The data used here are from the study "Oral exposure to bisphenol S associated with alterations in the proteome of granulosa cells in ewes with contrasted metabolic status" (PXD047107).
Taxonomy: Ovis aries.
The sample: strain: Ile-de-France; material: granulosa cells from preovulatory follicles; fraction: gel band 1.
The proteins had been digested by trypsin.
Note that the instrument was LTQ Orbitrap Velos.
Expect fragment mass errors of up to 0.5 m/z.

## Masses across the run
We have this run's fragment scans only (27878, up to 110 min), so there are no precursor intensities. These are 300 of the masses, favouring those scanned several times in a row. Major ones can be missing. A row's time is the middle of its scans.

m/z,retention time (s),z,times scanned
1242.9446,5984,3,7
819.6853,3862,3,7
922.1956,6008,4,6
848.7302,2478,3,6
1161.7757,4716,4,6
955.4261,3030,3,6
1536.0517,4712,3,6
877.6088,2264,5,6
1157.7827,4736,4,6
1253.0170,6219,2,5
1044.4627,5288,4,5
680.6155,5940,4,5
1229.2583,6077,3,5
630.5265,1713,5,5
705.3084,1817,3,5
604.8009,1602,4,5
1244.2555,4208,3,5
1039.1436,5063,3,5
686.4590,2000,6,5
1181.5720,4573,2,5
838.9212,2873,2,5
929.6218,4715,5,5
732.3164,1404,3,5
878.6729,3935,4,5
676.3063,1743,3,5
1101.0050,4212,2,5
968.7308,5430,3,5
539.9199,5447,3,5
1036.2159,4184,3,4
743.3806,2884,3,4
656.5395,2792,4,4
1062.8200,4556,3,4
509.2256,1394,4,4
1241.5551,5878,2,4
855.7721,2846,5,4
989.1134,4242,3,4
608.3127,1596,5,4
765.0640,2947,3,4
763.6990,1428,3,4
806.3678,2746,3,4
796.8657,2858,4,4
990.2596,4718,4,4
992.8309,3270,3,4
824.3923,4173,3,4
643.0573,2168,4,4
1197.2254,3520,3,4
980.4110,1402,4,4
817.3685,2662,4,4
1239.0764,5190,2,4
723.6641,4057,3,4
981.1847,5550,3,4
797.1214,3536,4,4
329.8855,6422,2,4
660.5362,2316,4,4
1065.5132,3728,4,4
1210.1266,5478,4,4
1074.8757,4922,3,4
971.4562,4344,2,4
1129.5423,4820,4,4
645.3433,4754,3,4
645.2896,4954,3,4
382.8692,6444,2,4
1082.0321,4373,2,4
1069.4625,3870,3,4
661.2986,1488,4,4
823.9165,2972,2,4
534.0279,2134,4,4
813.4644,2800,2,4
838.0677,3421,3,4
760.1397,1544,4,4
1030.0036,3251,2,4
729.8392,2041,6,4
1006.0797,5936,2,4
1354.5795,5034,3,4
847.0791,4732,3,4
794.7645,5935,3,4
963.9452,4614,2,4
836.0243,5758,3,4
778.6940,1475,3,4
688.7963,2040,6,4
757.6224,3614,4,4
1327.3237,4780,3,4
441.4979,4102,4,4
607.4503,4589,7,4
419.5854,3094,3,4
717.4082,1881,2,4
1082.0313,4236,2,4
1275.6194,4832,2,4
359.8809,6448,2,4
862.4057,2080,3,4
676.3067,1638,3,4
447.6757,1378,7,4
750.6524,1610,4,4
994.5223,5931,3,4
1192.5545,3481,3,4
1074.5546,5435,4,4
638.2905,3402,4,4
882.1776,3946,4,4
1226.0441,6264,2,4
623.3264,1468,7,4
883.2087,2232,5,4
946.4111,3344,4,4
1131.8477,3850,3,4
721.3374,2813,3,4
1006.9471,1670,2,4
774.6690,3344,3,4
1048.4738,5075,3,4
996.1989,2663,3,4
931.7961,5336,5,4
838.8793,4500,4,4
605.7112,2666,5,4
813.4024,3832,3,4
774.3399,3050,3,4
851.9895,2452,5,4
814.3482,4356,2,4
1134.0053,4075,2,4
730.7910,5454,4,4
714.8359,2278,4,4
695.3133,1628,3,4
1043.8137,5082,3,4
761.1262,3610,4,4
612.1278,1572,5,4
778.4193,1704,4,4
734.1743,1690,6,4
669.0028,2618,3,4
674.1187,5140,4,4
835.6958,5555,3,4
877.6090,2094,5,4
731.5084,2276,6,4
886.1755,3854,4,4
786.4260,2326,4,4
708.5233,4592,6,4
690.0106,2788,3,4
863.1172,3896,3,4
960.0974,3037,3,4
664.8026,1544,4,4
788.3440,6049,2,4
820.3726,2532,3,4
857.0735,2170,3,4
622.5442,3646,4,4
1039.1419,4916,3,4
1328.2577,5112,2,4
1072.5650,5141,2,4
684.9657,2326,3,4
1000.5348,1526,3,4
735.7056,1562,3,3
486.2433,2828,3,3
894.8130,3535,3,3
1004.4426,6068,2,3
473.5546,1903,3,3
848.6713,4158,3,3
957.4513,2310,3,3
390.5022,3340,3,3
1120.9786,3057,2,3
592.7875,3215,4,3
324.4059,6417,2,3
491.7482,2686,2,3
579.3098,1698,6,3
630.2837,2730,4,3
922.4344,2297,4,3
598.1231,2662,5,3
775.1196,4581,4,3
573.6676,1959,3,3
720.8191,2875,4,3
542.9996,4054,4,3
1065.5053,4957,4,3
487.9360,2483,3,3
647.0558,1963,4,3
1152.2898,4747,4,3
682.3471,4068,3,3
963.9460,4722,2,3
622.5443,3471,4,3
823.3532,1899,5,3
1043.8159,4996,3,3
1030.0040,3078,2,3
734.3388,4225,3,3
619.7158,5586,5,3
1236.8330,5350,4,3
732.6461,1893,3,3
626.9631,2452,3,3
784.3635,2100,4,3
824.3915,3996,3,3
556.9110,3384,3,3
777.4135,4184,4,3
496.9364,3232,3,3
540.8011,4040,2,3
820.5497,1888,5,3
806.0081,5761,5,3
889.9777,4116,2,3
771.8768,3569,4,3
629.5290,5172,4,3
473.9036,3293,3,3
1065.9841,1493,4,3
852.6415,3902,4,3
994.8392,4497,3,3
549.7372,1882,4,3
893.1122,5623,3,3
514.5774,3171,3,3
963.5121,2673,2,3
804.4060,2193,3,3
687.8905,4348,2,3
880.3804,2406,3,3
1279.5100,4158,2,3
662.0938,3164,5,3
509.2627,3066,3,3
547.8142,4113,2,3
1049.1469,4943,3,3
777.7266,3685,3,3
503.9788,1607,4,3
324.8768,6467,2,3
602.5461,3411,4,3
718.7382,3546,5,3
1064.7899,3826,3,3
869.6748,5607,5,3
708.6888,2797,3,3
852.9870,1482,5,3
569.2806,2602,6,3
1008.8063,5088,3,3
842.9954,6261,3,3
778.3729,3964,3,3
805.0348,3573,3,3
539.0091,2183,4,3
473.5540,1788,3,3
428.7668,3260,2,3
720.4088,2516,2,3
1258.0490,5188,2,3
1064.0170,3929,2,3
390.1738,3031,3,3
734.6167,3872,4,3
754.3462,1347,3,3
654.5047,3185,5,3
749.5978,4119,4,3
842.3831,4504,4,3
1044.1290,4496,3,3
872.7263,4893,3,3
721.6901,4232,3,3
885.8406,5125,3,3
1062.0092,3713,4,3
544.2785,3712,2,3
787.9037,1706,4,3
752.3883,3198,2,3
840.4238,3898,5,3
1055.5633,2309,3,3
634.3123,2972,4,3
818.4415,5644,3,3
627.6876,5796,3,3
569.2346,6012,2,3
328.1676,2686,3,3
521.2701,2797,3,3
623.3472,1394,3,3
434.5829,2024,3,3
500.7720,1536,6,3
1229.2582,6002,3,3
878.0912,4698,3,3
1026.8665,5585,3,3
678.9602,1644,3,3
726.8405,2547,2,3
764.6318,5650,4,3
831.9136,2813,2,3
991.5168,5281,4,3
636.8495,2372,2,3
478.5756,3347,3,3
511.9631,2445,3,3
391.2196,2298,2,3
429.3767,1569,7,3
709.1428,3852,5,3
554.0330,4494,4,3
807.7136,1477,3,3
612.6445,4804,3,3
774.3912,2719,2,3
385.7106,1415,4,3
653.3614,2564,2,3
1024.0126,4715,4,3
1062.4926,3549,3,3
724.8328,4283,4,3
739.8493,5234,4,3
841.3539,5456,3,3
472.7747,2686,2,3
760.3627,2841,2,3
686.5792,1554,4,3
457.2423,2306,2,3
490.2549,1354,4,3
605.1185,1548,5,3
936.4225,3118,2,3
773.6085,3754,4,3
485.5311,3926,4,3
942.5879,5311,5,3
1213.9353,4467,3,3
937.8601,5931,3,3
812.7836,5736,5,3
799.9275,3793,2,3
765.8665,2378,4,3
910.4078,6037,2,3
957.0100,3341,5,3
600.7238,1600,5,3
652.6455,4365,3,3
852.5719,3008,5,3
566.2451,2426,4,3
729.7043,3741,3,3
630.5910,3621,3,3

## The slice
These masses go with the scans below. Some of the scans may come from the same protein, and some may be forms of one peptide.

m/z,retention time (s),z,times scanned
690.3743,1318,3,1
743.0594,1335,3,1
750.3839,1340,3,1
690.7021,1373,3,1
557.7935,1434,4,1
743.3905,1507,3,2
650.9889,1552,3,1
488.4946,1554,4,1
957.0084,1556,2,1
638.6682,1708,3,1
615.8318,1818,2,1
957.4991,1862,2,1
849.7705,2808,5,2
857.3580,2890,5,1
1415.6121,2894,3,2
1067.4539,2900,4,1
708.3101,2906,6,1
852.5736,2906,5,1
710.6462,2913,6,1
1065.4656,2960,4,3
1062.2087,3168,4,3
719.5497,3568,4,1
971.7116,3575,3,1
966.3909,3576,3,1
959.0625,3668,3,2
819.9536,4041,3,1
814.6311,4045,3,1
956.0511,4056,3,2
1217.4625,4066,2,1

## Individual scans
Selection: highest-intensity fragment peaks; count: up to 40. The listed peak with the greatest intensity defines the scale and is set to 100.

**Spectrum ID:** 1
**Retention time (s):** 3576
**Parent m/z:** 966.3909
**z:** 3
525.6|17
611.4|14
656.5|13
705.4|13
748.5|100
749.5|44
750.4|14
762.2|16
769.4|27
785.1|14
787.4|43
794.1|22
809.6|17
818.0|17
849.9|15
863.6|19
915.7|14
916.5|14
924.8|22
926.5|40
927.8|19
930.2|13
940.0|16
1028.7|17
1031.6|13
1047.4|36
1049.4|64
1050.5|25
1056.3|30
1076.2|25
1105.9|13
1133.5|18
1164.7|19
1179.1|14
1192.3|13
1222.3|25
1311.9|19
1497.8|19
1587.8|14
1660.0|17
Interpretation: EVVKSEDGSDC[+57.0215]GDADFDWDHTFSTR plus a sodium ion in place of a proton (+21.982 Da), site not determined
Certainty: 40%
Other possibilities: another sequence or form 60%
Protein: Fibrinogen alpha chain (FGA, A0AC11E6W8), if the peptide is right
Fragment annotation:
525.6	y8++ or b5-H2O
611.4	y5
656.5	y10++ or y16+++
748.5	y6
769.4	b7-H2O
785.1	b15-H2O++
787.4	b7
794.1	b15++
818.0	y13++
863.6	y7
926.5	y15++
1028.7	b10-H2O
1031.6	y8-H2O
1049.4	y8
1050.5	y8 13C
1056.3	y18++
1164.7	y9
1311.9	y10 or b23++
1497.8	y12

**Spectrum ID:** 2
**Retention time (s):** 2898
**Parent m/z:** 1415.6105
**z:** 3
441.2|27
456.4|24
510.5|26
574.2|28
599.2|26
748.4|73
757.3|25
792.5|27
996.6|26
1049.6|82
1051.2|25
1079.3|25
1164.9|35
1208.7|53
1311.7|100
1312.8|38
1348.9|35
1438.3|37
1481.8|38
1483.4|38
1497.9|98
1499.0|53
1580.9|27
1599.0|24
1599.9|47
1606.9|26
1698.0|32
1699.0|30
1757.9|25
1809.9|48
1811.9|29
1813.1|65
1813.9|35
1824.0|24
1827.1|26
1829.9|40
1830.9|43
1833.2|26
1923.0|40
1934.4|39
Interpretation: TVTNAEGHTETTKEVVKSEDGSDC[+57.0215]GDADFDWDHTFSTR
Certainty: 90%
Protein: Fibrinogen alpha chain (FGA, A0AC11E6W8)
Fragment annotation:
456.4	b9++
510.5	y4
599.2	b6-NH3
748.4	y6
792.5	b8-H2O
1049.6	y8
1079.3	b20++
1164.9	y9
1208.7	b23++
1311.7	y10
1312.8	y10 13C
1438.3	y25++
1481.8	b14-H2O
1497.9	y12
1499.0	y12 13C
1580.9	b15-H2O
1599.0	b15 or b30++
1698.0	b16
1699.0	b16 13C
1811.9	y15-H2O
1829.9	y15
1830.9	y15 13C

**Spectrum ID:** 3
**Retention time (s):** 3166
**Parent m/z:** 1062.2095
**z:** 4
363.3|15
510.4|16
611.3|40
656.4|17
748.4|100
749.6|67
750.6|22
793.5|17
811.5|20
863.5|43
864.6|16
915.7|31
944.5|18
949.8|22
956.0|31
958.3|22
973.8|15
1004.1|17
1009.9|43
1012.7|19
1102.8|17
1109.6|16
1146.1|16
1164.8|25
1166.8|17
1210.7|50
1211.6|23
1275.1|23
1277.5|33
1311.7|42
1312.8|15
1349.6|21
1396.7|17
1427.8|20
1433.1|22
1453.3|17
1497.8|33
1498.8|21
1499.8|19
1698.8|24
Interpretation: TVTNAEGHTETTKEVVKSEDGSDC[+57.0215]GDADFDWDHTFSTR with an M+1 precursor
Certainty: 50%
Other possibilities: TVTN[+0.9840]AEGHTETTKEVVKSEDGSDC[+57.0215]GDADFDWDHTFSTR 20%; another sequence or form 30%
The 1 Da shift has two readings: isotope or deamidation.
Protein: Fibrinogen alpha chain (FGA, A0AC11E6W8), if the peptide is right
Fragment annotation for the first candidate:
363.3	y3
510.4	y4
611.3	y5
656.4	b7-NH3 or y10++
748.4	y6
793.5	b8-NH3
863.5	y7
864.6	y7 13C
915.7	y15++
1012.7	b19-H2O++ or a10
1102.8	y19++
1146.1	y30+++
1164.8	y9
1166.8	b32+++ or y20++
1210.7	y21++
1277.5	y34+++
1311.7	y10
1312.8	y10 13C
1497.8	y12
1498.8	y12 13C

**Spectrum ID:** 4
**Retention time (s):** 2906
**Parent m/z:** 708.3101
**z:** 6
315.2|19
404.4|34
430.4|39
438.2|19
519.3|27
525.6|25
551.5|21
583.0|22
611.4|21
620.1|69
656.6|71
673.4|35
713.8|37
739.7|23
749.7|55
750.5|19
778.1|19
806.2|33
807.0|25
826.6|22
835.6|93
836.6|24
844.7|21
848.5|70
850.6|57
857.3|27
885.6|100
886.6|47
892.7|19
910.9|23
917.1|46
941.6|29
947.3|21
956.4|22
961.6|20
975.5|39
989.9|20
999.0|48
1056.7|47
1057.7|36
Interpretation: TVTNAEGHTETTKEVVKSEDGSDC[+57.0215]GDADFDWDHTFSTR
Certainty: 90%
Protein: Fibrinogen alpha chain (FGA, A0AC11E6W8)
Fragment annotation:
583.0	y9++
611.4	y5
673.4	b7
806.2	b23+++
835.6	y14++
917.1	b26+++

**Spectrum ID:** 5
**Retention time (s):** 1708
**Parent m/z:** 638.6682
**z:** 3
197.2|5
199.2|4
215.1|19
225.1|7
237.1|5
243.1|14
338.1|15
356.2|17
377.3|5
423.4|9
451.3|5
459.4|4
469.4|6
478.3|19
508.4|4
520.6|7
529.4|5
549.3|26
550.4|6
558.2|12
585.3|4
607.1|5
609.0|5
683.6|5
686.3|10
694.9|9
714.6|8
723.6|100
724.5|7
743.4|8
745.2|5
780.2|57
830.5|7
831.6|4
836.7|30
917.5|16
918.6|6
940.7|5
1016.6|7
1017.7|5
Interpretation: ELLIGN[+0.9840]EKVSSGHATTTR
Certainty: 90%
Protein: Fibrinogen alpha chain (FGA, A0AC11E6W8)
Fragment annotation:
225.1	b2-H2O
243.1	b2
356.2	b3
377.3	y3
451.3	b4-H2O
459.4	y9++
469.4	b4
478.3	y4
508.4	b5-H2O
549.3	y5
550.4	y5 13C
558.2	y16+++
683.6	b13++
686.3	y6
694.9	y13++
723.6	y14++
743.4	y7
780.2	y15++
830.5	y8
831.6	y8 13C
836.7	y16++
917.5	y9
918.6	y9 13C
1016.6	y10
1017.7	y10 13C

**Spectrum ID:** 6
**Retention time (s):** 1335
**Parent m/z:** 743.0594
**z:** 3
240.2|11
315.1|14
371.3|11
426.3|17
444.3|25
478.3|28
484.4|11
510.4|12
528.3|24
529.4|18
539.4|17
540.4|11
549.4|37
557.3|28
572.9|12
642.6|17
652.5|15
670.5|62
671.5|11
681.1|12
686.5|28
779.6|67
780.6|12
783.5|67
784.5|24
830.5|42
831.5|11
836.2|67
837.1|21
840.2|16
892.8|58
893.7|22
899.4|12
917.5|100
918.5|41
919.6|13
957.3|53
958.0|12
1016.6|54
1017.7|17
Compared with scan 5, this peptide measures about 313.17 Da heavier. The peaks in common include that scan's y4, y5, y6, y8, y9 and y10. Shifted by that mass, divided by the ion's charge: that scan's b13++ to 840.2 (b16++ here).
Interpretation: GEKELLIGNEKVSSGHATTTR
Certainty: 99%
Protein: Fibrinogen alpha chain (FGA, A0AC11E6W8)
Fragment annotation:
426.3	b4-H2O
444.3	b4
478.3	y4
539.4	b5-H2O
549.4	y5
557.3	b5
572.9	y11++
652.5	b6-H2O
670.5	b6
671.5	b6 13C
681.1	y19+++
686.5	y6
779.6	y15++
783.5	b7
784.5	b7 13C
830.5	y8
831.5	y8 13C
836.2	y16++
840.2	b16++
892.8	y17++
899.4	y9-H2O
917.5	y9
918.5	y9 13C
957.3	y18++
1016.6	y10
1017.7	y10 13C

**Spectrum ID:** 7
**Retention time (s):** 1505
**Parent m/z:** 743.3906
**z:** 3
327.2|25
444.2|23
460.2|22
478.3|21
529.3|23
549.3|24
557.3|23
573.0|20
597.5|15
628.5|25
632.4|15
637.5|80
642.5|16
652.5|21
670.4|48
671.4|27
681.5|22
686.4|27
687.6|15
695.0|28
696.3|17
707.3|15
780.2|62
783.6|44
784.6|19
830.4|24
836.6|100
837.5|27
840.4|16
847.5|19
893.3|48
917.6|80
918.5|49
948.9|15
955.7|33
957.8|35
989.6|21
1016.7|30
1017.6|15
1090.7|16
Relative to scan 6, the neutral mass is about 0.99 Da heavier. The peaks in common include scan 6's y6, y8, y9, y10, y11++, y16++, y18++ and y19+++.
Interpretation: GEKELLIGN[+0.9840]EKVSSGHATTTR
Certainty: 95%
Protein: Fibrinogen alpha chain (FGA, A0AC11E6W8)
Fragment annotation:
444.2	b4
460.2	y4-H2O
478.3	y4
529.3	a5
549.3	y5
557.3	b5
573.0	y11++
628.5	y12-H2O++
637.5	y12++
642.5	a6
652.5	b6-H2O
670.4	b6
671.4	b6 13C
681.5	y19+++
686.4	y6
687.6	y6 13C
695.0	y13++
780.2	y15++
783.6	b7
784.6	b7 13C
830.4	y8
836.6	y16++
840.4	b8 or b16++
893.3	y17++
917.6	y9
918.5	y9 13C
955.7	b9
957.8	y18++
1016.7	y10
1017.6	y10 13C

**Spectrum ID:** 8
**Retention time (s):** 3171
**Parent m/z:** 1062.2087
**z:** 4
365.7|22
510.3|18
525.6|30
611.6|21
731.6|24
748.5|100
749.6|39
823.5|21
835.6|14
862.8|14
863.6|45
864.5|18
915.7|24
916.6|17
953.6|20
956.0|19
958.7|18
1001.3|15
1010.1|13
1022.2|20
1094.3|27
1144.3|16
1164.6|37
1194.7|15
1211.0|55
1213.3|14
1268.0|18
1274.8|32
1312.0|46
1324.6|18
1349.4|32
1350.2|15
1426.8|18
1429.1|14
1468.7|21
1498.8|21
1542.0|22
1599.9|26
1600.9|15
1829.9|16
Interpretation: TVTN[+0.9840]AEGHTETTKEVVKSEDGSDC[+57.0215]GDADFDWDHTFSTR
Certainty: 20%
Other possibilities: TVTNAEGHTETTKEVVKSEDGSDC[+57.0215]GDADFDWDHTFSTR with an M+1 precursor 15%; another sequence or form 65%
The 1 Da shift has two readings: isotope or deamidation.
Protein: Fibrinogen alpha chain (FGA, A0AC11E6W8), if the peptide is right
Fragment annotation for the first candidate:
510.3	y4
525.6	y8++
611.6	y5
731.6	y6-NH3
748.5	y6
749.6	y6 13C
835.6	y14++
863.6	y7
864.5	y7 13C
915.7	y15++
1022.2	b19++
1164.6	y9
1274.8	y22++
1312.0	y10
1349.4	y36+++
1426.8	y11
1542.0	b29++
1599.9	b15
1600.9	b15 13C
1829.9	y15

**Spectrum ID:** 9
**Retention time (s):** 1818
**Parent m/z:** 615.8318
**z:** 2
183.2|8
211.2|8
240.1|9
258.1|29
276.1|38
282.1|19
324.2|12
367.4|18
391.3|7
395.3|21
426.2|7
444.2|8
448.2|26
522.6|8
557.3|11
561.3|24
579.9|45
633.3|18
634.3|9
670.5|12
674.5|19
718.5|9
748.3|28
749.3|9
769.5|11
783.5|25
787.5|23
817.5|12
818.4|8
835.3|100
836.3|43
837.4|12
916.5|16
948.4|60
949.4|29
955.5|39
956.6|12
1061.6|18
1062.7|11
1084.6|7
Relative to scan 7, the neutral mass is about 997.50 Da lighter. Shared peaks include that scan's b4, b5, b6, b7 and b9.
Interpretation: GEKELLIGN[+0.9840]EK
Certainty: 99%
Protein: Fibrinogen alpha chain (FGA, A0AC11E6W8)
Fragment annotation:
258.1	y2-H2O
276.1	y2
391.3	y3
426.2	b4-H2O
444.2	b4
448.2	y4
557.3	b5
561.3	y5
670.5	b6
674.5	y6
769.5	y7-H2O
783.5	b7
787.5	y7
916.5	y8
955.5	b9
956.6	b9 13C
1084.6	b10

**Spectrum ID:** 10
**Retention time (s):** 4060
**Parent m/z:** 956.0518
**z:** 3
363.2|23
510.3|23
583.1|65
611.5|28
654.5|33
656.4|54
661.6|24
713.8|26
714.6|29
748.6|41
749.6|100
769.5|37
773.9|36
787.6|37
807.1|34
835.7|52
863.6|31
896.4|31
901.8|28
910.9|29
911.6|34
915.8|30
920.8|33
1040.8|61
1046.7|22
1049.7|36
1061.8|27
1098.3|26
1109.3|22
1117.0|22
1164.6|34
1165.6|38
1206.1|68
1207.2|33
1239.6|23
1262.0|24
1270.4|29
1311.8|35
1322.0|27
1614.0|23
Compared with scan 2, the neutral mass is about 1378.68 Da lighter. Shared peaks include scan 2's y4, y6, y8, y9 and y10.
Interpretation: EVVKSEDGSDC[+47.9847]GDADFDWDHTFSTR
Certainty: 90%
Protein: Fibrinogen alpha chain (FGA, A0AC11E6W8)
Fragment annotation:
363.2	y3
510.3	y4
583.1	y9++
611.5	y5
654.5	b6-H2O
656.4	y10++
748.6	y6
749.6	y12++
769.5	b7-H2O or b15-H2O++
787.6	b7
807.1	y13++
835.7	y14++
863.6	y7
910.9	y15++
1040.8	y18++
1046.7	b10
1049.7	y8
1098.3	y19++
1164.6	y9
1206.1	y21++
1270.4	y22++
1311.8	y10

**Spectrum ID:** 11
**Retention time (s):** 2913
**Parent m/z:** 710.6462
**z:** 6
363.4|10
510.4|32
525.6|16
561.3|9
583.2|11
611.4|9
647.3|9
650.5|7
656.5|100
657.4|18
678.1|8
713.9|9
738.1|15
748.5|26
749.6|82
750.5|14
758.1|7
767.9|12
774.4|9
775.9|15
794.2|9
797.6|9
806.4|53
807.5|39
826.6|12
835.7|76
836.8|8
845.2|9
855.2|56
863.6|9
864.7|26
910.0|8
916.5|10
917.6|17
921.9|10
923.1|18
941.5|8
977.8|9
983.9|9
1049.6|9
Interpretation: no reliable match

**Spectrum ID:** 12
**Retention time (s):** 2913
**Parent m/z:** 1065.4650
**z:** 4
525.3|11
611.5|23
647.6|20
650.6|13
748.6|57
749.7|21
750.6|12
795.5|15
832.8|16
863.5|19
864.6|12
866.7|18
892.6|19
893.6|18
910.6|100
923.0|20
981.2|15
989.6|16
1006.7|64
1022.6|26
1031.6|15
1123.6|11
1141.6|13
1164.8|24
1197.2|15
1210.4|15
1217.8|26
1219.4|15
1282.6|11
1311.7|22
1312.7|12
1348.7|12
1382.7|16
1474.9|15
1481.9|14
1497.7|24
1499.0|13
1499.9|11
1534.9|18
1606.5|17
Interpretation: unknown

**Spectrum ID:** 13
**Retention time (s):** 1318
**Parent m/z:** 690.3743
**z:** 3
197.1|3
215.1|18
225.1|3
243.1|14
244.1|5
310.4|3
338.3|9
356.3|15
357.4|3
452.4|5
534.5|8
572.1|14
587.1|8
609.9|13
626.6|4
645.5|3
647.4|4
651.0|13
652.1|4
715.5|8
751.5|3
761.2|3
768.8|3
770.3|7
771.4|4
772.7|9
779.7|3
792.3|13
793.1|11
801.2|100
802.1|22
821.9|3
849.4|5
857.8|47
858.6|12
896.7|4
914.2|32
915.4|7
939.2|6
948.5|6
Against scan 5, this peptide measures about 155.12 Da heavier. Shared peaks include that scan's b2 and b3. Shifted by that mass, divided by the ion's charge: scan 5's y13++ to 772.7 (y14++ here), y14++ to 801.2 (y15++ here), y15++ to 857.8 (y16++ here), y16++ to 914.2 (y17++ here), y16+++ to 609.9 (y17+++ here).
Interpretation: ELLIGNEKVSSGHATTTRR
Certainty: 99%
Protein: Fibrinogen alpha chain (FGA, A0AC11E6W8)
Fragment annotation:
215.1	a2
225.1	b2-H2O
243.1	b2
338.3	b3-H2O
356.3	b3
357.4	b3 13C
534.5	y15+++
572.1	y16+++
587.1	y11++
609.9	y17+++
651.0	y12++
715.5	y13++
751.5	b7-H2O
772.7	y14++
801.2	y15++
857.8	y16++
914.2	y17++

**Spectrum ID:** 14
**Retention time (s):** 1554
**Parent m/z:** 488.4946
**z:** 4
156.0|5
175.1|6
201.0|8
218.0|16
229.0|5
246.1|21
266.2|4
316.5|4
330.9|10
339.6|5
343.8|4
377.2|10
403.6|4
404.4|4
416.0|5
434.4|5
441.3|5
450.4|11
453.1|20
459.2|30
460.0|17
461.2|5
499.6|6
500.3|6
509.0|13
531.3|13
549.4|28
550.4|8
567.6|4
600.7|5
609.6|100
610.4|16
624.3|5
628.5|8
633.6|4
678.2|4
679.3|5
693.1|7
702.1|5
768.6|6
Interpretation: ELLIGNEKVSSGHATTTR with a calcium ion in place of two protons (+37.947 Da) (unlocalised)
Certainty: 40%
Other possibilities: another sequence or form 60%
Protein: Fibrinogen alpha chain (FGA, A0AC11E6W8), if the peptide is right
Fragment annotation:
175.1	y1
343.8	y6++
377.2	y3
450.4	y9-H2O++
459.2	y9++
509.0	y10++ or b9-H2O++
531.3	y5-H2O
549.4	y5
550.4	y5 13C
633.6	b12++
678.2	b6
702.1	b13++

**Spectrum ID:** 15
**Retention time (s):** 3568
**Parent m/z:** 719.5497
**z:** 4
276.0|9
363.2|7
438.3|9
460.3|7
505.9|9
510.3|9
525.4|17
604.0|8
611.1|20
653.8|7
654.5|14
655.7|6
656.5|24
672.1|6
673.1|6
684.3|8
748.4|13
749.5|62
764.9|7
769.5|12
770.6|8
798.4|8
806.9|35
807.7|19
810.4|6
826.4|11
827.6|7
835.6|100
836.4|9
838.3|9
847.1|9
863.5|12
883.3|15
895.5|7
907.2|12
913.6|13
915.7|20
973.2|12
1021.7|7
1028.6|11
Relative to scan 10, this peptide measures about 9.04 Da heavier. The peaks in common include scan 10's y3, y4, y6, y7, y10++, y12++, y13++ and y14++. Moved by the same mass, divided by the ion's charge: that scan's y15++ to 915.7.
Interpretation: EVVKSEDGSDC[+57.0215]GDADFDWDHTFSTR
Certainty: 99%
Protein: Fibrinogen alpha chain (FGA, A0AC11E6W8)
Fragment annotation:
363.2	y3
438.3	b4-H2O
510.3	y4
525.4	y8++ or b5-H2O
604.0	b11++
656.5	y10++
748.4	y6
749.5	y12++
769.5	b7-H2O
770.6	b7-H2O 13C
806.9	y13++
826.4	b8-H2O or y14-H2O++
835.6	y14++
863.5	y7
883.3	y23+++
915.7	y15++
973.2	y16++

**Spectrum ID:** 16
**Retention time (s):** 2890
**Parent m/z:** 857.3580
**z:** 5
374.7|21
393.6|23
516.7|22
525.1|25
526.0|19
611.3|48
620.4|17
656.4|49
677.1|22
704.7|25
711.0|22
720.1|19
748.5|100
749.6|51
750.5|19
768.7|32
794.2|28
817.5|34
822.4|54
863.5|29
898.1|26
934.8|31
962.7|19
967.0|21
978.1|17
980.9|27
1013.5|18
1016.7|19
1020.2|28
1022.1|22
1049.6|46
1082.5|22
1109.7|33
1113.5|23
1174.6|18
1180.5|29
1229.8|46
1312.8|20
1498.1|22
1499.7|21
Interpretation: not identified

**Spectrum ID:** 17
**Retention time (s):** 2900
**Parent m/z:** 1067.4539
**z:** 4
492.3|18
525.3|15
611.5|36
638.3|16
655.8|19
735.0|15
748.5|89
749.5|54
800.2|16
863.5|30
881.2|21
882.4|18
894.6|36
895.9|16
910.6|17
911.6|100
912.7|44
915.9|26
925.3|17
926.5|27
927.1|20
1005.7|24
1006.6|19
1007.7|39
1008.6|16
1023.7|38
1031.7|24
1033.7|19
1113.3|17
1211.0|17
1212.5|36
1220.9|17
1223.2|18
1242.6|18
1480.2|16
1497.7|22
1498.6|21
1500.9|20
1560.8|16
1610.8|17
Interpretation: TVTNAEGHTETTKEVVKSEDGSDC[+57.0215]GDADFDWDHTFSTR, carrying a sodium ion in place of a proton (+21.982 Da) at an undetermined site
Certainty: 40%
Other possibilities: another sequence or form 60%
Protein: Fibrinogen alpha chain (FGA, A0AC11E6W8), if the peptide is right
Fragment annotation:
492.3	y4-H2O
525.3	y8++
611.5	y5
748.5	y6
749.5	y6 13C
800.2	b15++
863.5	y7
911.6	b9
912.7	b9 13C
926.5	y15++
1113.3	y19++
1242.6	b12
1497.7	y12
1498.6	y12 13C

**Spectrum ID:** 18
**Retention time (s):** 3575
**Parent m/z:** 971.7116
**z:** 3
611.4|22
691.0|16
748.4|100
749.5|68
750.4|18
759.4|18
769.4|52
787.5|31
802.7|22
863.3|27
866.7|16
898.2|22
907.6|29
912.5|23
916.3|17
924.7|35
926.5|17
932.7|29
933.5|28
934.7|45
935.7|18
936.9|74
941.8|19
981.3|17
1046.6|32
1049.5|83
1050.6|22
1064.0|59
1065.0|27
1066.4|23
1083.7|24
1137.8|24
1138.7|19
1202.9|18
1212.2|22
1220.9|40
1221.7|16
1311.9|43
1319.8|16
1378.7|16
Interpretation: EVVKSEDGSDC[+57.0215]GDADFDWDHTFSTR with a calcium ion in place of two protons (+37.947 Da) (unlocalised)
Certainty: 40%
Other possibilities: another sequence or form 60%
Protein: Fibrinogen alpha chain (FGA, A0AC11E6W8), if the peptide is right
Fragment annotation:
611.4	y5
691.0	y17+++
748.4	y6
769.4	b7-H2O
787.5	b7
866.7	b16-H2O++
934.7	y15++
1046.6	b10
1049.5	y8
1050.6	y8 13C
1064.0	y18++
1083.7	b19++
1202.9	b21++
1311.9	y10
1319.8	b23++

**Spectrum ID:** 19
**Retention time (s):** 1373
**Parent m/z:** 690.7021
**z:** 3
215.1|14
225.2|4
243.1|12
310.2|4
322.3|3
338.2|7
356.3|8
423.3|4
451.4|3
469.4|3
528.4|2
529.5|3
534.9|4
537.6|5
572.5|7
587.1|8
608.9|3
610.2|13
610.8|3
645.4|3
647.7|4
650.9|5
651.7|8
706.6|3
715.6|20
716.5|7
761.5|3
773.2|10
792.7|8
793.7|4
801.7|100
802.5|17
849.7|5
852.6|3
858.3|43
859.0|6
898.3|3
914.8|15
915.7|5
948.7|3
Relative to scan 13, this peptide measures about 0.98 Da heavier. The peaks in common include that scan's b2, b3, y12++, y13++, y14++, y15++ and y17+++.
Interpretation: ELLIGN[+0.9840]EKVSSGHATTTRR
Certainty: 90%
Protein: Fibrinogen alpha chain (FGA, A0AC11E6W8)
Fragment annotation:
215.1	a2
225.2	b2-H2O
243.1	b2
338.2	b3-H2O
356.3	b3
451.4	b4-H2O
469.4	b4
610.2	y17+++
650.9	y12++
715.6	y13++
773.2	y14++
801.7	y15++
858.3	y16++
914.8	y17++
948.7	b18++

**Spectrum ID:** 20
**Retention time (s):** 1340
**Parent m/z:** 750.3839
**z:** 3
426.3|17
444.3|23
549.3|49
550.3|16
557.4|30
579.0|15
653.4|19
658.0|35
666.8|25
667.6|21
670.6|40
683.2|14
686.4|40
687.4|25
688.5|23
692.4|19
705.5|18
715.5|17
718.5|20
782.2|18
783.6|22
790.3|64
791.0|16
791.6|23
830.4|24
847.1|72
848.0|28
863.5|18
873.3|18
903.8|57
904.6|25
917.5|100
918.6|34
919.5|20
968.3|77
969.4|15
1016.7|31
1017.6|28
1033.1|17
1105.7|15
Compared with scan 6, the neutral mass is about 21.97 Da heavier. Shared peaks include scan 6's b5, b6, b7, y5, y6, y8, y9 and y10. Moved by the same mass, divided by the ion's charge: scan 6's y15++ to 790.3, y16++ to 847.1, y17++ to 903.8, y18++ to 968.3.
Interpretation: GEKELLIGNEKVSSGHATTTR with a sodium ion in place of a proton (+21.982 Da); the site is not settled
Certainty: 90%
Protein: Fibrinogen alpha chain (FGA, A0AC11E6W8)
Fragment annotation:
426.3	b4-H2O
444.3	b4
549.3	y5
550.3	y5 13C
557.4	b5
653.4	b6-NH3
658.0	b12-H2O++
670.6	b6
686.4	y6
705.5	y13++
783.6	b7
790.3	y15++
830.4	y8
847.1	y16++
903.8	y17++
917.5	y9
918.6	y9 13C
968.3	y18++
1016.7	y10
1105.7	b10

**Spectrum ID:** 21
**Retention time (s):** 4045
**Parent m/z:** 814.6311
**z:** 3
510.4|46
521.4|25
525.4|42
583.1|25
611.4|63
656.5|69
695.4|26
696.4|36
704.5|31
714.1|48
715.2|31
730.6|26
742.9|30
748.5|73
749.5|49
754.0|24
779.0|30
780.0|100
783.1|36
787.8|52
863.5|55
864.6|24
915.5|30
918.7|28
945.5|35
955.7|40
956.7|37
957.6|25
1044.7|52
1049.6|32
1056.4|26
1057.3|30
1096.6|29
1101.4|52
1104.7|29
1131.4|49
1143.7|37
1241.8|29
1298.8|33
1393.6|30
Relative to scan 15, this peptide measures about 433.30 Da lighter. Recurring here: that scan's y4, y6, y7, y10++ and y15++.
Interpretation: SEDGSDC[+57.0215]GDADFDWDHTFSTR and a sodium ion in place of a proton (+21.982 Da), position not fixed by the fragments
Certainty: 90%
Protein: Fibrinogen alpha chain (FGA, A0AC11E6W8)
Fragment annotation:
510.4	y4
525.4	y8++
583.1	y9++
611.4	y5
656.5	y10++
714.1	y11++
748.5	y6
863.5	y7
864.6	y7 13C
915.5	y15++
945.5	b9
1049.6	y8
1131.4	b11
1393.6	b13

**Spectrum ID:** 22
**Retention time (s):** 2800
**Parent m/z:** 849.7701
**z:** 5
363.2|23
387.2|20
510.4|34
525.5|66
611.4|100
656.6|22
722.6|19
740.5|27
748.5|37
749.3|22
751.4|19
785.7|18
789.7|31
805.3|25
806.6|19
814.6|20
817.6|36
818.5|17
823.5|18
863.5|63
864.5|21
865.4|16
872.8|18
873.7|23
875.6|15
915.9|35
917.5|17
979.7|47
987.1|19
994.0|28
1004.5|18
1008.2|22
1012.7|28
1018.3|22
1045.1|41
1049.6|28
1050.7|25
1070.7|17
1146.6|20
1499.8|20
The same neutral mass as scan 2, at another charge, but 2 min earlier. Recurring here: scan 2's y4, y6 and y8.
Interpretation: TVTNAEGHTETTKEVVKSEDGSDC[+57.0215]GDADFDWDHTFSTR
Certainty: 90%
Protein: Fibrinogen alpha chain (FGA, A0AC11E6W8)
Fragment annotation:
363.2	y3
510.4	y4
525.5	y8++
611.4	y5
656.6	y10++
748.5	y6
749.3	y6 13C
863.5	y7
864.5	y7 13C
1012.7	b19-H2O++
1045.1	y18++
1049.6	y8
1146.6	y9-H2O
1499.8	b14

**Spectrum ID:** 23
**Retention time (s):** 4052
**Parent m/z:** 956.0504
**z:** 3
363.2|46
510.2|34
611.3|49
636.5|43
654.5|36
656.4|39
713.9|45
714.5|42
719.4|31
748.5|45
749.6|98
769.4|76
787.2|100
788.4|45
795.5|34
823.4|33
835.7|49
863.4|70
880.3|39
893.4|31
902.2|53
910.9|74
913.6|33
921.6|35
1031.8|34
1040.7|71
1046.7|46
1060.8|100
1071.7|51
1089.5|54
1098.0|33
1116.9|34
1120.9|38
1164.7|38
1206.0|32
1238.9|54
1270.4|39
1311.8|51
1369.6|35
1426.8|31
The same precursor as scan 10 and at about the same time. Shared peaks include scan 10's y10, y10++, y12++, y15++, y18++, y19++, y21++ and y22++.
Interpretation: EVVKSEDGSDC[+47.9847]GDADFDWDHTFSTR
Certainty: 90%
Protein: Fibrinogen alpha chain (FGA, A0AC11E6W8)
Fragment annotation:
363.2	y3
510.2	y4
611.3	y5
656.4	y10++
748.5	y6
749.6	y12++
835.7	y14++ or b22+++
863.4	y7
880.3	y23+++
910.9	y15++
1040.7	y18++
1046.7	b10
1098.0	y19++
1164.7	y9
1206.0	y21++
1270.4	y22++
1311.8	y10
1426.8	y11

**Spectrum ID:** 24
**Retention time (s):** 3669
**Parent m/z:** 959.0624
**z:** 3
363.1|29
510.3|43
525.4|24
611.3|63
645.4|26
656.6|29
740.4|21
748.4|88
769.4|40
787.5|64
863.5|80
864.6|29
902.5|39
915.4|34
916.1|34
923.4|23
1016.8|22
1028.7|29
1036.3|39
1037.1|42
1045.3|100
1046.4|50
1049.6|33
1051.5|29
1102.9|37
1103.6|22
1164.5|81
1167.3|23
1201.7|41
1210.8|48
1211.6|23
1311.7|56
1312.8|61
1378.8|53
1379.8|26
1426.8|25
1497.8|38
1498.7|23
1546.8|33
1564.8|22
Same neutral mass as scan 15, in a different charge state, but 2 min later. The peaks in common include scan 15's y3, y4, y6, y7, y10++ and y15++.
Interpretation: EVVKSEDGSDC[+57.0215]GDADFDWDHTFSTR
Certainty: 99%
Protein: Fibrinogen alpha chain (FGA, A0AC11E6W8)
Fragment annotation:
363.1	y3
510.3	y4
525.4	b5-H2O or y8++
611.3	y5
656.6	y10++
740.4	y12-H2O++
748.4	y6
769.4	b7-H2O
787.5	b7
863.5	y7
864.6	y7 13C
915.4	y15++
1016.8	y17++
1028.7	b10-H2O
1045.3	y18++
1049.6	y8
1102.9	y19++
1164.5	y9
1167.3	y20++
1210.8	y21++
1311.7	y10
1378.8	b13
1379.8	b13 13C
1426.8	y11
1497.8	y12
1498.7	y12 13C
1564.8	b15

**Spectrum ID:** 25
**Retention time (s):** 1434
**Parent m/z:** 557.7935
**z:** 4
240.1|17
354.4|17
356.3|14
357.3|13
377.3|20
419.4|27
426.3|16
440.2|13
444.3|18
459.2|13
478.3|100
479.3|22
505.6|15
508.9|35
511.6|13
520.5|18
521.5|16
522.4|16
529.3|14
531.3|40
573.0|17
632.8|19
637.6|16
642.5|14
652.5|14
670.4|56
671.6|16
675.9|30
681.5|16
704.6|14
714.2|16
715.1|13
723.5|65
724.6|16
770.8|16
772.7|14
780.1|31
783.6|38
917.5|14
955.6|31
The same neutral mass as scan 7, at another charge. Shared peaks include scan 7's b7, b9, y4, y9, y11++, y12++, y15++ and y19+++.
Interpretation: GEKELLIGN[+0.9840]EKVSSGHATTTR
Certainty: 95%
Protein: Fibrinogen alpha chain (FGA, A0AC11E6W8)
Fragment annotation:
377.3	y3
426.3	b4-H2O
444.3	b4
478.3	y4
479.3	y4 13C
508.9	y10++
520.5	y15+++
529.3	a5
531.3	y5-H2O
573.0	y11++
637.6	y12++
642.5	a6
670.4	b6
671.6	b6 13C
681.5	y19+++
723.5	y14++
780.1	y15++
783.6	b7
917.5	y9
955.6	b9

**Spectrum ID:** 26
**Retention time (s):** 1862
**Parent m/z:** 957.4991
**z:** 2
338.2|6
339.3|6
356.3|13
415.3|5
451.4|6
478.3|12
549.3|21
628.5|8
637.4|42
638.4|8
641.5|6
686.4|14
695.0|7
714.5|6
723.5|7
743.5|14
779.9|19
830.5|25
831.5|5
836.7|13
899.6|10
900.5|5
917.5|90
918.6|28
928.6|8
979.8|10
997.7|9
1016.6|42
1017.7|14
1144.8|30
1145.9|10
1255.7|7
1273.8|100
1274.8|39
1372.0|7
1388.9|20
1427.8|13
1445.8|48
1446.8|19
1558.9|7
Same neutral mass as scan 5, in a different charge state, but 3 min later. Recurring here: that scan's y7, y8, y9, y10, y13++, y14++, y15++ and y16++.
Interpretation: ELLIGN[+0.9840]EKVSSGHATTTR
Certainty: 99%
Protein: Fibrinogen alpha chain (FGA, A0AC11E6W8)
Fragment annotation:
338.2	b3-H2O
356.3	b3
451.4	b4-H2O
478.3	y4
549.3	y5
628.5	y12-H2O++
637.4	y12++
641.5	b6
686.4	y6
695.0	y13++
714.5	y14-H2O++
723.5	y14++
743.5	y7
779.9	y15++
830.5	y8
831.5	y8 13C
836.7	y16++
917.5	y9
918.6	y9 13C
979.8	b9-H2O
997.7	b9
1016.6	y10
1017.7	y10 13C
1144.8	y11
1145.9	y11 13C
1255.7	y12-H2O
1273.8	y12
1274.8	y12 13C
1388.9	y13
1427.8	y14-H2O
1445.8	y14
1446.8	y14 13C
1558.9	y15

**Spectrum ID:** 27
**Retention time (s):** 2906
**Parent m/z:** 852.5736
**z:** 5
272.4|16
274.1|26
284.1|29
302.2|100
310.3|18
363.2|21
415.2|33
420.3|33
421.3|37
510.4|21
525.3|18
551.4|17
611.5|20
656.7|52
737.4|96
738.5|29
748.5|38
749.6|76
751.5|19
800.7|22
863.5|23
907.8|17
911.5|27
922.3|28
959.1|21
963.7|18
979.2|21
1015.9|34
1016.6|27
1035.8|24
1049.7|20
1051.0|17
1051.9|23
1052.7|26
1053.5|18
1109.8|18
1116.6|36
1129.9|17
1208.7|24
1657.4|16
Interpretation: TVTNAEGHTETTKEVVKSEDGSDC[+71.0371]GDADFDWDHTFSTR
Certainty: 35%
Other possibilities: another sequence or form 65%
Protein: Fibrinogen alpha chain (FGA, A0AC11E6W8), if the peptide is right
Fragment annotation:
302.2	b3
363.2	y3
510.4	y4
525.3	y8++
611.5	y5
656.7	y10++
748.5	y6
749.6	y12++
863.5	y7
911.5	b9
1049.7	y8
1109.8	y19++
1208.7	b23++ or y21-H2O++

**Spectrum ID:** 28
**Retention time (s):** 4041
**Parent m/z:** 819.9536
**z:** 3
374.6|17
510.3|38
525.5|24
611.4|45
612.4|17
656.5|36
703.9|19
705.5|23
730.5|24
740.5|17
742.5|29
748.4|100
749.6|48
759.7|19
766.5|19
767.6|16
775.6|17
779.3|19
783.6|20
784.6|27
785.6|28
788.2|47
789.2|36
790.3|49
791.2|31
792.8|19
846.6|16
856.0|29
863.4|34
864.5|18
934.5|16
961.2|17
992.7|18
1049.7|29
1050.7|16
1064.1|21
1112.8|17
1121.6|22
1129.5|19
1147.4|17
Compared with scan 21, the neutral mass is about 15.97 Da heavier. Shared peaks include that scan's y4, y5, y6, y7, y8, y8++ and y10++. Moved by the same mass: scan 21's b9 to 961.2, b11 to 1147.4.
Interpretation: SEDGSDC[+57.0215]GDADFDWDHTFSTR and a calcium ion in place of two protons (+37.947 Da), position not fixed by the fragments
Certainty: 90%
Protein: Fibrinogen alpha chain (FGA, A0AC11E6W8)
Fragment annotation:
510.3	y4
525.5	y8++
611.4	y5
612.4	y5 13C
656.5	y10++
730.5	y6-H2O
740.5	y12-H2O++
748.4	y6
856.0	b15++
863.4	y7
864.5	y7 13C
961.2	b9
1049.7	y8
1050.7	y8 13C
1064.1	y18++
1121.6	y19++
1147.4	b11

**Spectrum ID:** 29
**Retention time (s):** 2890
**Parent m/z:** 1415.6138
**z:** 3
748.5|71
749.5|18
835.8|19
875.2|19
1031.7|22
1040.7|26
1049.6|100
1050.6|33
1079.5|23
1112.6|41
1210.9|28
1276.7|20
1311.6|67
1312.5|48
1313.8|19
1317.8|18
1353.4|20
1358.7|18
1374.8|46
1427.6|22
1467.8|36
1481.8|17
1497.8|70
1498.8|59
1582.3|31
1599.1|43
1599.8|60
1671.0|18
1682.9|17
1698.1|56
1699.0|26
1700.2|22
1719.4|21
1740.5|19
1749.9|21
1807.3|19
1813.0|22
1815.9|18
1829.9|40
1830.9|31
Same precursor as scan 2 and at about the same time. Recurring here: that scan's b16, y6, y8, y10, y12 and y15.
Interpretation: TVTNAEGHTETTKEVVKSEDGSDC[+57.0215]GDADFDWDHTFSTR
Certainty: 90%
Protein: Fibrinogen alpha chain (FGA, A0AC11E6W8)
Fragment annotation:
748.5	y6
749.5	y6 13C
835.8	y14++
1031.7	y8-H2O
1040.7	b10
1049.6	y8
1050.6	y8 13C
1112.6	y29+++
1210.9	y21++ or y32+++
1311.6	y10
1312.5	y10 13C
1374.8	b26++
1467.8	b28++
1481.8	b14-H2O
1497.8	y12
1498.8	y12 13C
1599.1	b30++ or b15
1682.9	b31-H2O++
1698.1	b16
1699.0	b16 13C
1740.5	b32-H2O++
1813.0	y15-NH3
1829.9	y15
1830.9	y15 13C

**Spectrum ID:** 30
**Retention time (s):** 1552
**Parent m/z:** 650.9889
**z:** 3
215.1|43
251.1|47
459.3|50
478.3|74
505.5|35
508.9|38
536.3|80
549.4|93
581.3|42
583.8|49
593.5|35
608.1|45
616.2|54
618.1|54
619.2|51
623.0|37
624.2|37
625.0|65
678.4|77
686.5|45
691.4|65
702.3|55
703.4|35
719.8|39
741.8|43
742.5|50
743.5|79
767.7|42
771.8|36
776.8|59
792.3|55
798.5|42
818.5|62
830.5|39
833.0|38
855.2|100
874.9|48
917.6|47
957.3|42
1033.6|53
Against scan 26, the neutral mass is about 36.96 Da heavier. Shared peaks include that scan's y4, y5, y6, y7 and y8. Shifted by that mass, divided by the ion's charge: that scan's y14++ to 741.8, y15++ to 798.5, y16++ to 855.2.
Interpretation: ELLIGNEKVSSGHATTTR with a calcium ion in place of two protons (+37.947 Da) (unlocalised)
Certainty: 90%
Protein: Fibrinogen alpha chain (FGA, A0AC11E6W8)
Fragment annotation:
459.3	y9++
478.3	y4
508.9	y10++
549.4	y5
686.5	y6
702.3	b13++
741.8	y14++
743.5	y7
798.5	y15++
830.5	y8
855.2	y16++

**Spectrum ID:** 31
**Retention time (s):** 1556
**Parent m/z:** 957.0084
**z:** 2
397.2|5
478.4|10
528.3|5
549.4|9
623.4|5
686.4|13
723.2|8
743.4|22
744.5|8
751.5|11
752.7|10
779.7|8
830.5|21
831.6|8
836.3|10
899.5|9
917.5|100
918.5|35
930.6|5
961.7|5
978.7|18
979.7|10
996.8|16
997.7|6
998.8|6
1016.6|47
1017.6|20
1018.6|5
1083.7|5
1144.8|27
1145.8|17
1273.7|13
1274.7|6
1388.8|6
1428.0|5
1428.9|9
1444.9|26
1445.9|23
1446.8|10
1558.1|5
Compared with scan 5, the neutral mass is about 0.98 Da lighter. Shared peaks include that scan's y6, y7, y8, y9, y10, y14++, y15++ and y16++.
Interpretation: ELLIGNEKVSSGHATTTR
Certainty: 99%
Protein: Fibrinogen alpha chain (FGA, A0AC11E6W8)
Fragment annotation:
478.4	y4
549.4	y5
623.4	b6-NH3
686.4	y6
723.2	y14++
743.4	y7
744.5	y7 13C
751.5	b7-H2O
779.7	y15++
830.5	y8
831.6	y8 13C
836.3	y16++
899.5	y9-H2O
917.5	y9
918.5	y9 13C
978.7	b9-H2O
996.8	b9
997.7	b9 13C
1016.6	y10
1017.6	y10 13C
1083.7	b10
1144.8	y11
1145.8	y11 13C
1273.7	y12
1274.7	y12 13C
1444.9	y14
1445.9	y14 13C

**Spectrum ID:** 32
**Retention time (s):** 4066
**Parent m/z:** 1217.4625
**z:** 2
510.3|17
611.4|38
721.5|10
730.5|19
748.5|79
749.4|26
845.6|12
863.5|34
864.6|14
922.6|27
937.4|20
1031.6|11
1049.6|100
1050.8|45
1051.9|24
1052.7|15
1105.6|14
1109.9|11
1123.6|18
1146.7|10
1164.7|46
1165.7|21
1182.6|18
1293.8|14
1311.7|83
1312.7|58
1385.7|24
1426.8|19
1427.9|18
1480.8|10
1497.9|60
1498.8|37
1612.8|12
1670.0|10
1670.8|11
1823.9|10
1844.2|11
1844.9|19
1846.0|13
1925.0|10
Against scan 21, the neutral mass is about 7.96 Da lighter. Shared peaks include scan 21's y4, y5, y6, y7 and y8. Moved by the same mass: scan 21's b9 to 937.4, b11 to 1123.6, b13 to 1385.7.
Interpretation: SEDGSDC[+71.0371]GDADFDWDHTFSTR
Certainty: 90%
Protein: Fibrinogen alpha chain (FGA, A0AC11E6W8)
Fragment annotation:
510.3	y4
611.4	y5
730.5	y6-H2O
748.5	y6
749.4	y6 13C
845.6	y7-H2O
863.5	y7
864.6	y7 13C
922.6	y15++
937.4	b9
1031.6	y8-H2O
1049.6	y8
1050.8	y8 13C
1105.6	b11-H2O
1109.9	y19++
1123.6	b11
1146.7	y9-H2O
1164.7	y9
1165.7	y9 13C
1293.8	y10-H2O
1311.7	y10
1312.7	y10 13C
1385.7	b13
1426.8	y11
1427.9	y11 13C
1480.8	y12-NH3
1497.9	y12
1498.8	y12 13C
1612.8	y13
1670.0	y14
1670.8	y14 13C

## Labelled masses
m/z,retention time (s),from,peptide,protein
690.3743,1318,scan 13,ELLIGNEKVSSGHATTTRR,FGA
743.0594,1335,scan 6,GEKELLIGNEKVSSGHATTTR,FGA
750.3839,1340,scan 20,GEKELLIGNEKVSSGHATTTR with a sodium ion in place of a proton (+21.982 Da); the site is not settled,FGA
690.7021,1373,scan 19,ELLIGN[+0.9840]EKVSSGHATTTRR,FGA
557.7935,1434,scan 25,GEKELLIGN[+0.9840]EKVSSGHATTTR,FGA
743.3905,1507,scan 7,GEKELLIGN[+0.9840]EKVSSGHATTTR,FGA
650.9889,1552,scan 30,"ELLIGNEKVSSGHATTTR plus a calcium ion in place of two protons (+37.947 Da), site not determined",FGA
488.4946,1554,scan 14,ELLIGNEKVSSGHATTTR with a calcium ion in place of two protons (+37.947 Da) (unlocalised) (only a guess),"FGA, if the peptide is right"
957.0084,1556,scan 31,ELLIGNEKVSSGHATTTR,FGA
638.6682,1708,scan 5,ELLIGN[+0.9840]EKVSSGHATTTR,FGA
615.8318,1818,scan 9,GEKELLIGN[+0.9840]EK,FGA
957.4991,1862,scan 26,ELLIGN[+0.9840]EKVSSGHATTTR,FGA
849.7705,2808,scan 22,TVTNAEGHTETTKEVVKSEDGSDC[+57.0215]GDADFDWDHTFSTR,FGA
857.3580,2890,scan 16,unlabelled,-
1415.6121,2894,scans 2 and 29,TVTNAEGHTETTKEVVKSEDGSDC[+57.0215]GDADFDWDHTFSTR,FGA
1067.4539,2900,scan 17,TVTNAEGHTETTKEVVKSEDGSDC[+57.0215]GDADFDWDHTFSTR with a sodium ion in place of a proton (+21.982 Da); the site is not settled (only a guess),"FGA, if the peptide is right"
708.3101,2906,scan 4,TVTNAEGHTETTKEVVKSEDGSDC[+57.0215]GDADFDWDHTFSTR,FGA
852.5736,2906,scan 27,TVTNAEGHTETTKEVVKSEDGSDC[+71.0371]GDADFDWDHTFSTR (only a guess),"FGA, if the peptide is right"
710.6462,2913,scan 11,unlabelled,-
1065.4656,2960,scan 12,unlabelled,-
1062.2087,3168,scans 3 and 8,TVTNAEGHTETTKEVVKSEDGSDC[+57.0215]GDADFDWDHTFSTR with an M+1 precursor (only a guess),"FGA, if the peptide is right"
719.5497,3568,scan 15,EVVKSEDGSDC[+57.0215]GDADFDWDHTFSTR,FGA
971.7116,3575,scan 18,"EVVKSEDGSDC[+57.0215]GDADFDWDHTFSTR, carrying a calcium ion in place of two protons (+37.947 Da) at an undetermined site (only a guess)","FGA, if the peptide is right"
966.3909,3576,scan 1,EVVKSEDGSDC[+57.0215]GDADFDWDHTFSTR with a sodium ion in place of a proton (+21.982 Da) (unlocalised) (only a guess),"FGA, if the peptide is right"
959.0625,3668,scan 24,EVVKSEDGSDC[+57.0215]GDADFDWDHTFSTR,FGA
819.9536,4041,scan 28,"SEDGSDC[+57.0215]GDADFDWDHTFSTR plus a calcium ion in place of two protons (+37.947 Da), site not determined",FGA
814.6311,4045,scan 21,"SEDGSDC[+57.0215]GDADFDWDHTFSTR plus a sodium ion in place of a proton (+21.982 Da), site not determined",FGA
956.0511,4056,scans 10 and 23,EVVKSEDGSDC[+47.9847]GDADFDWDHTFSTR,FGA
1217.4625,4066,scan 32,SEDGSDC[+71.0371]GDADFDWDHTFSTR,FGA

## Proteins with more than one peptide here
- Scans 2, 4, 5, 6, 7, 9, 10, 13, 15, 19, 20, 21, 22, 23, 24, 25, 26, 28, 29, 30, 31 and 32: 7 peptides of Fibrinogen alpha chain (FGA, A0AC11E6W8). These scans cover residues 459-480 and 489-526 of its 864 residues. Scans 1, 3, 8, 14, 17, 18 and 27 may belong here too.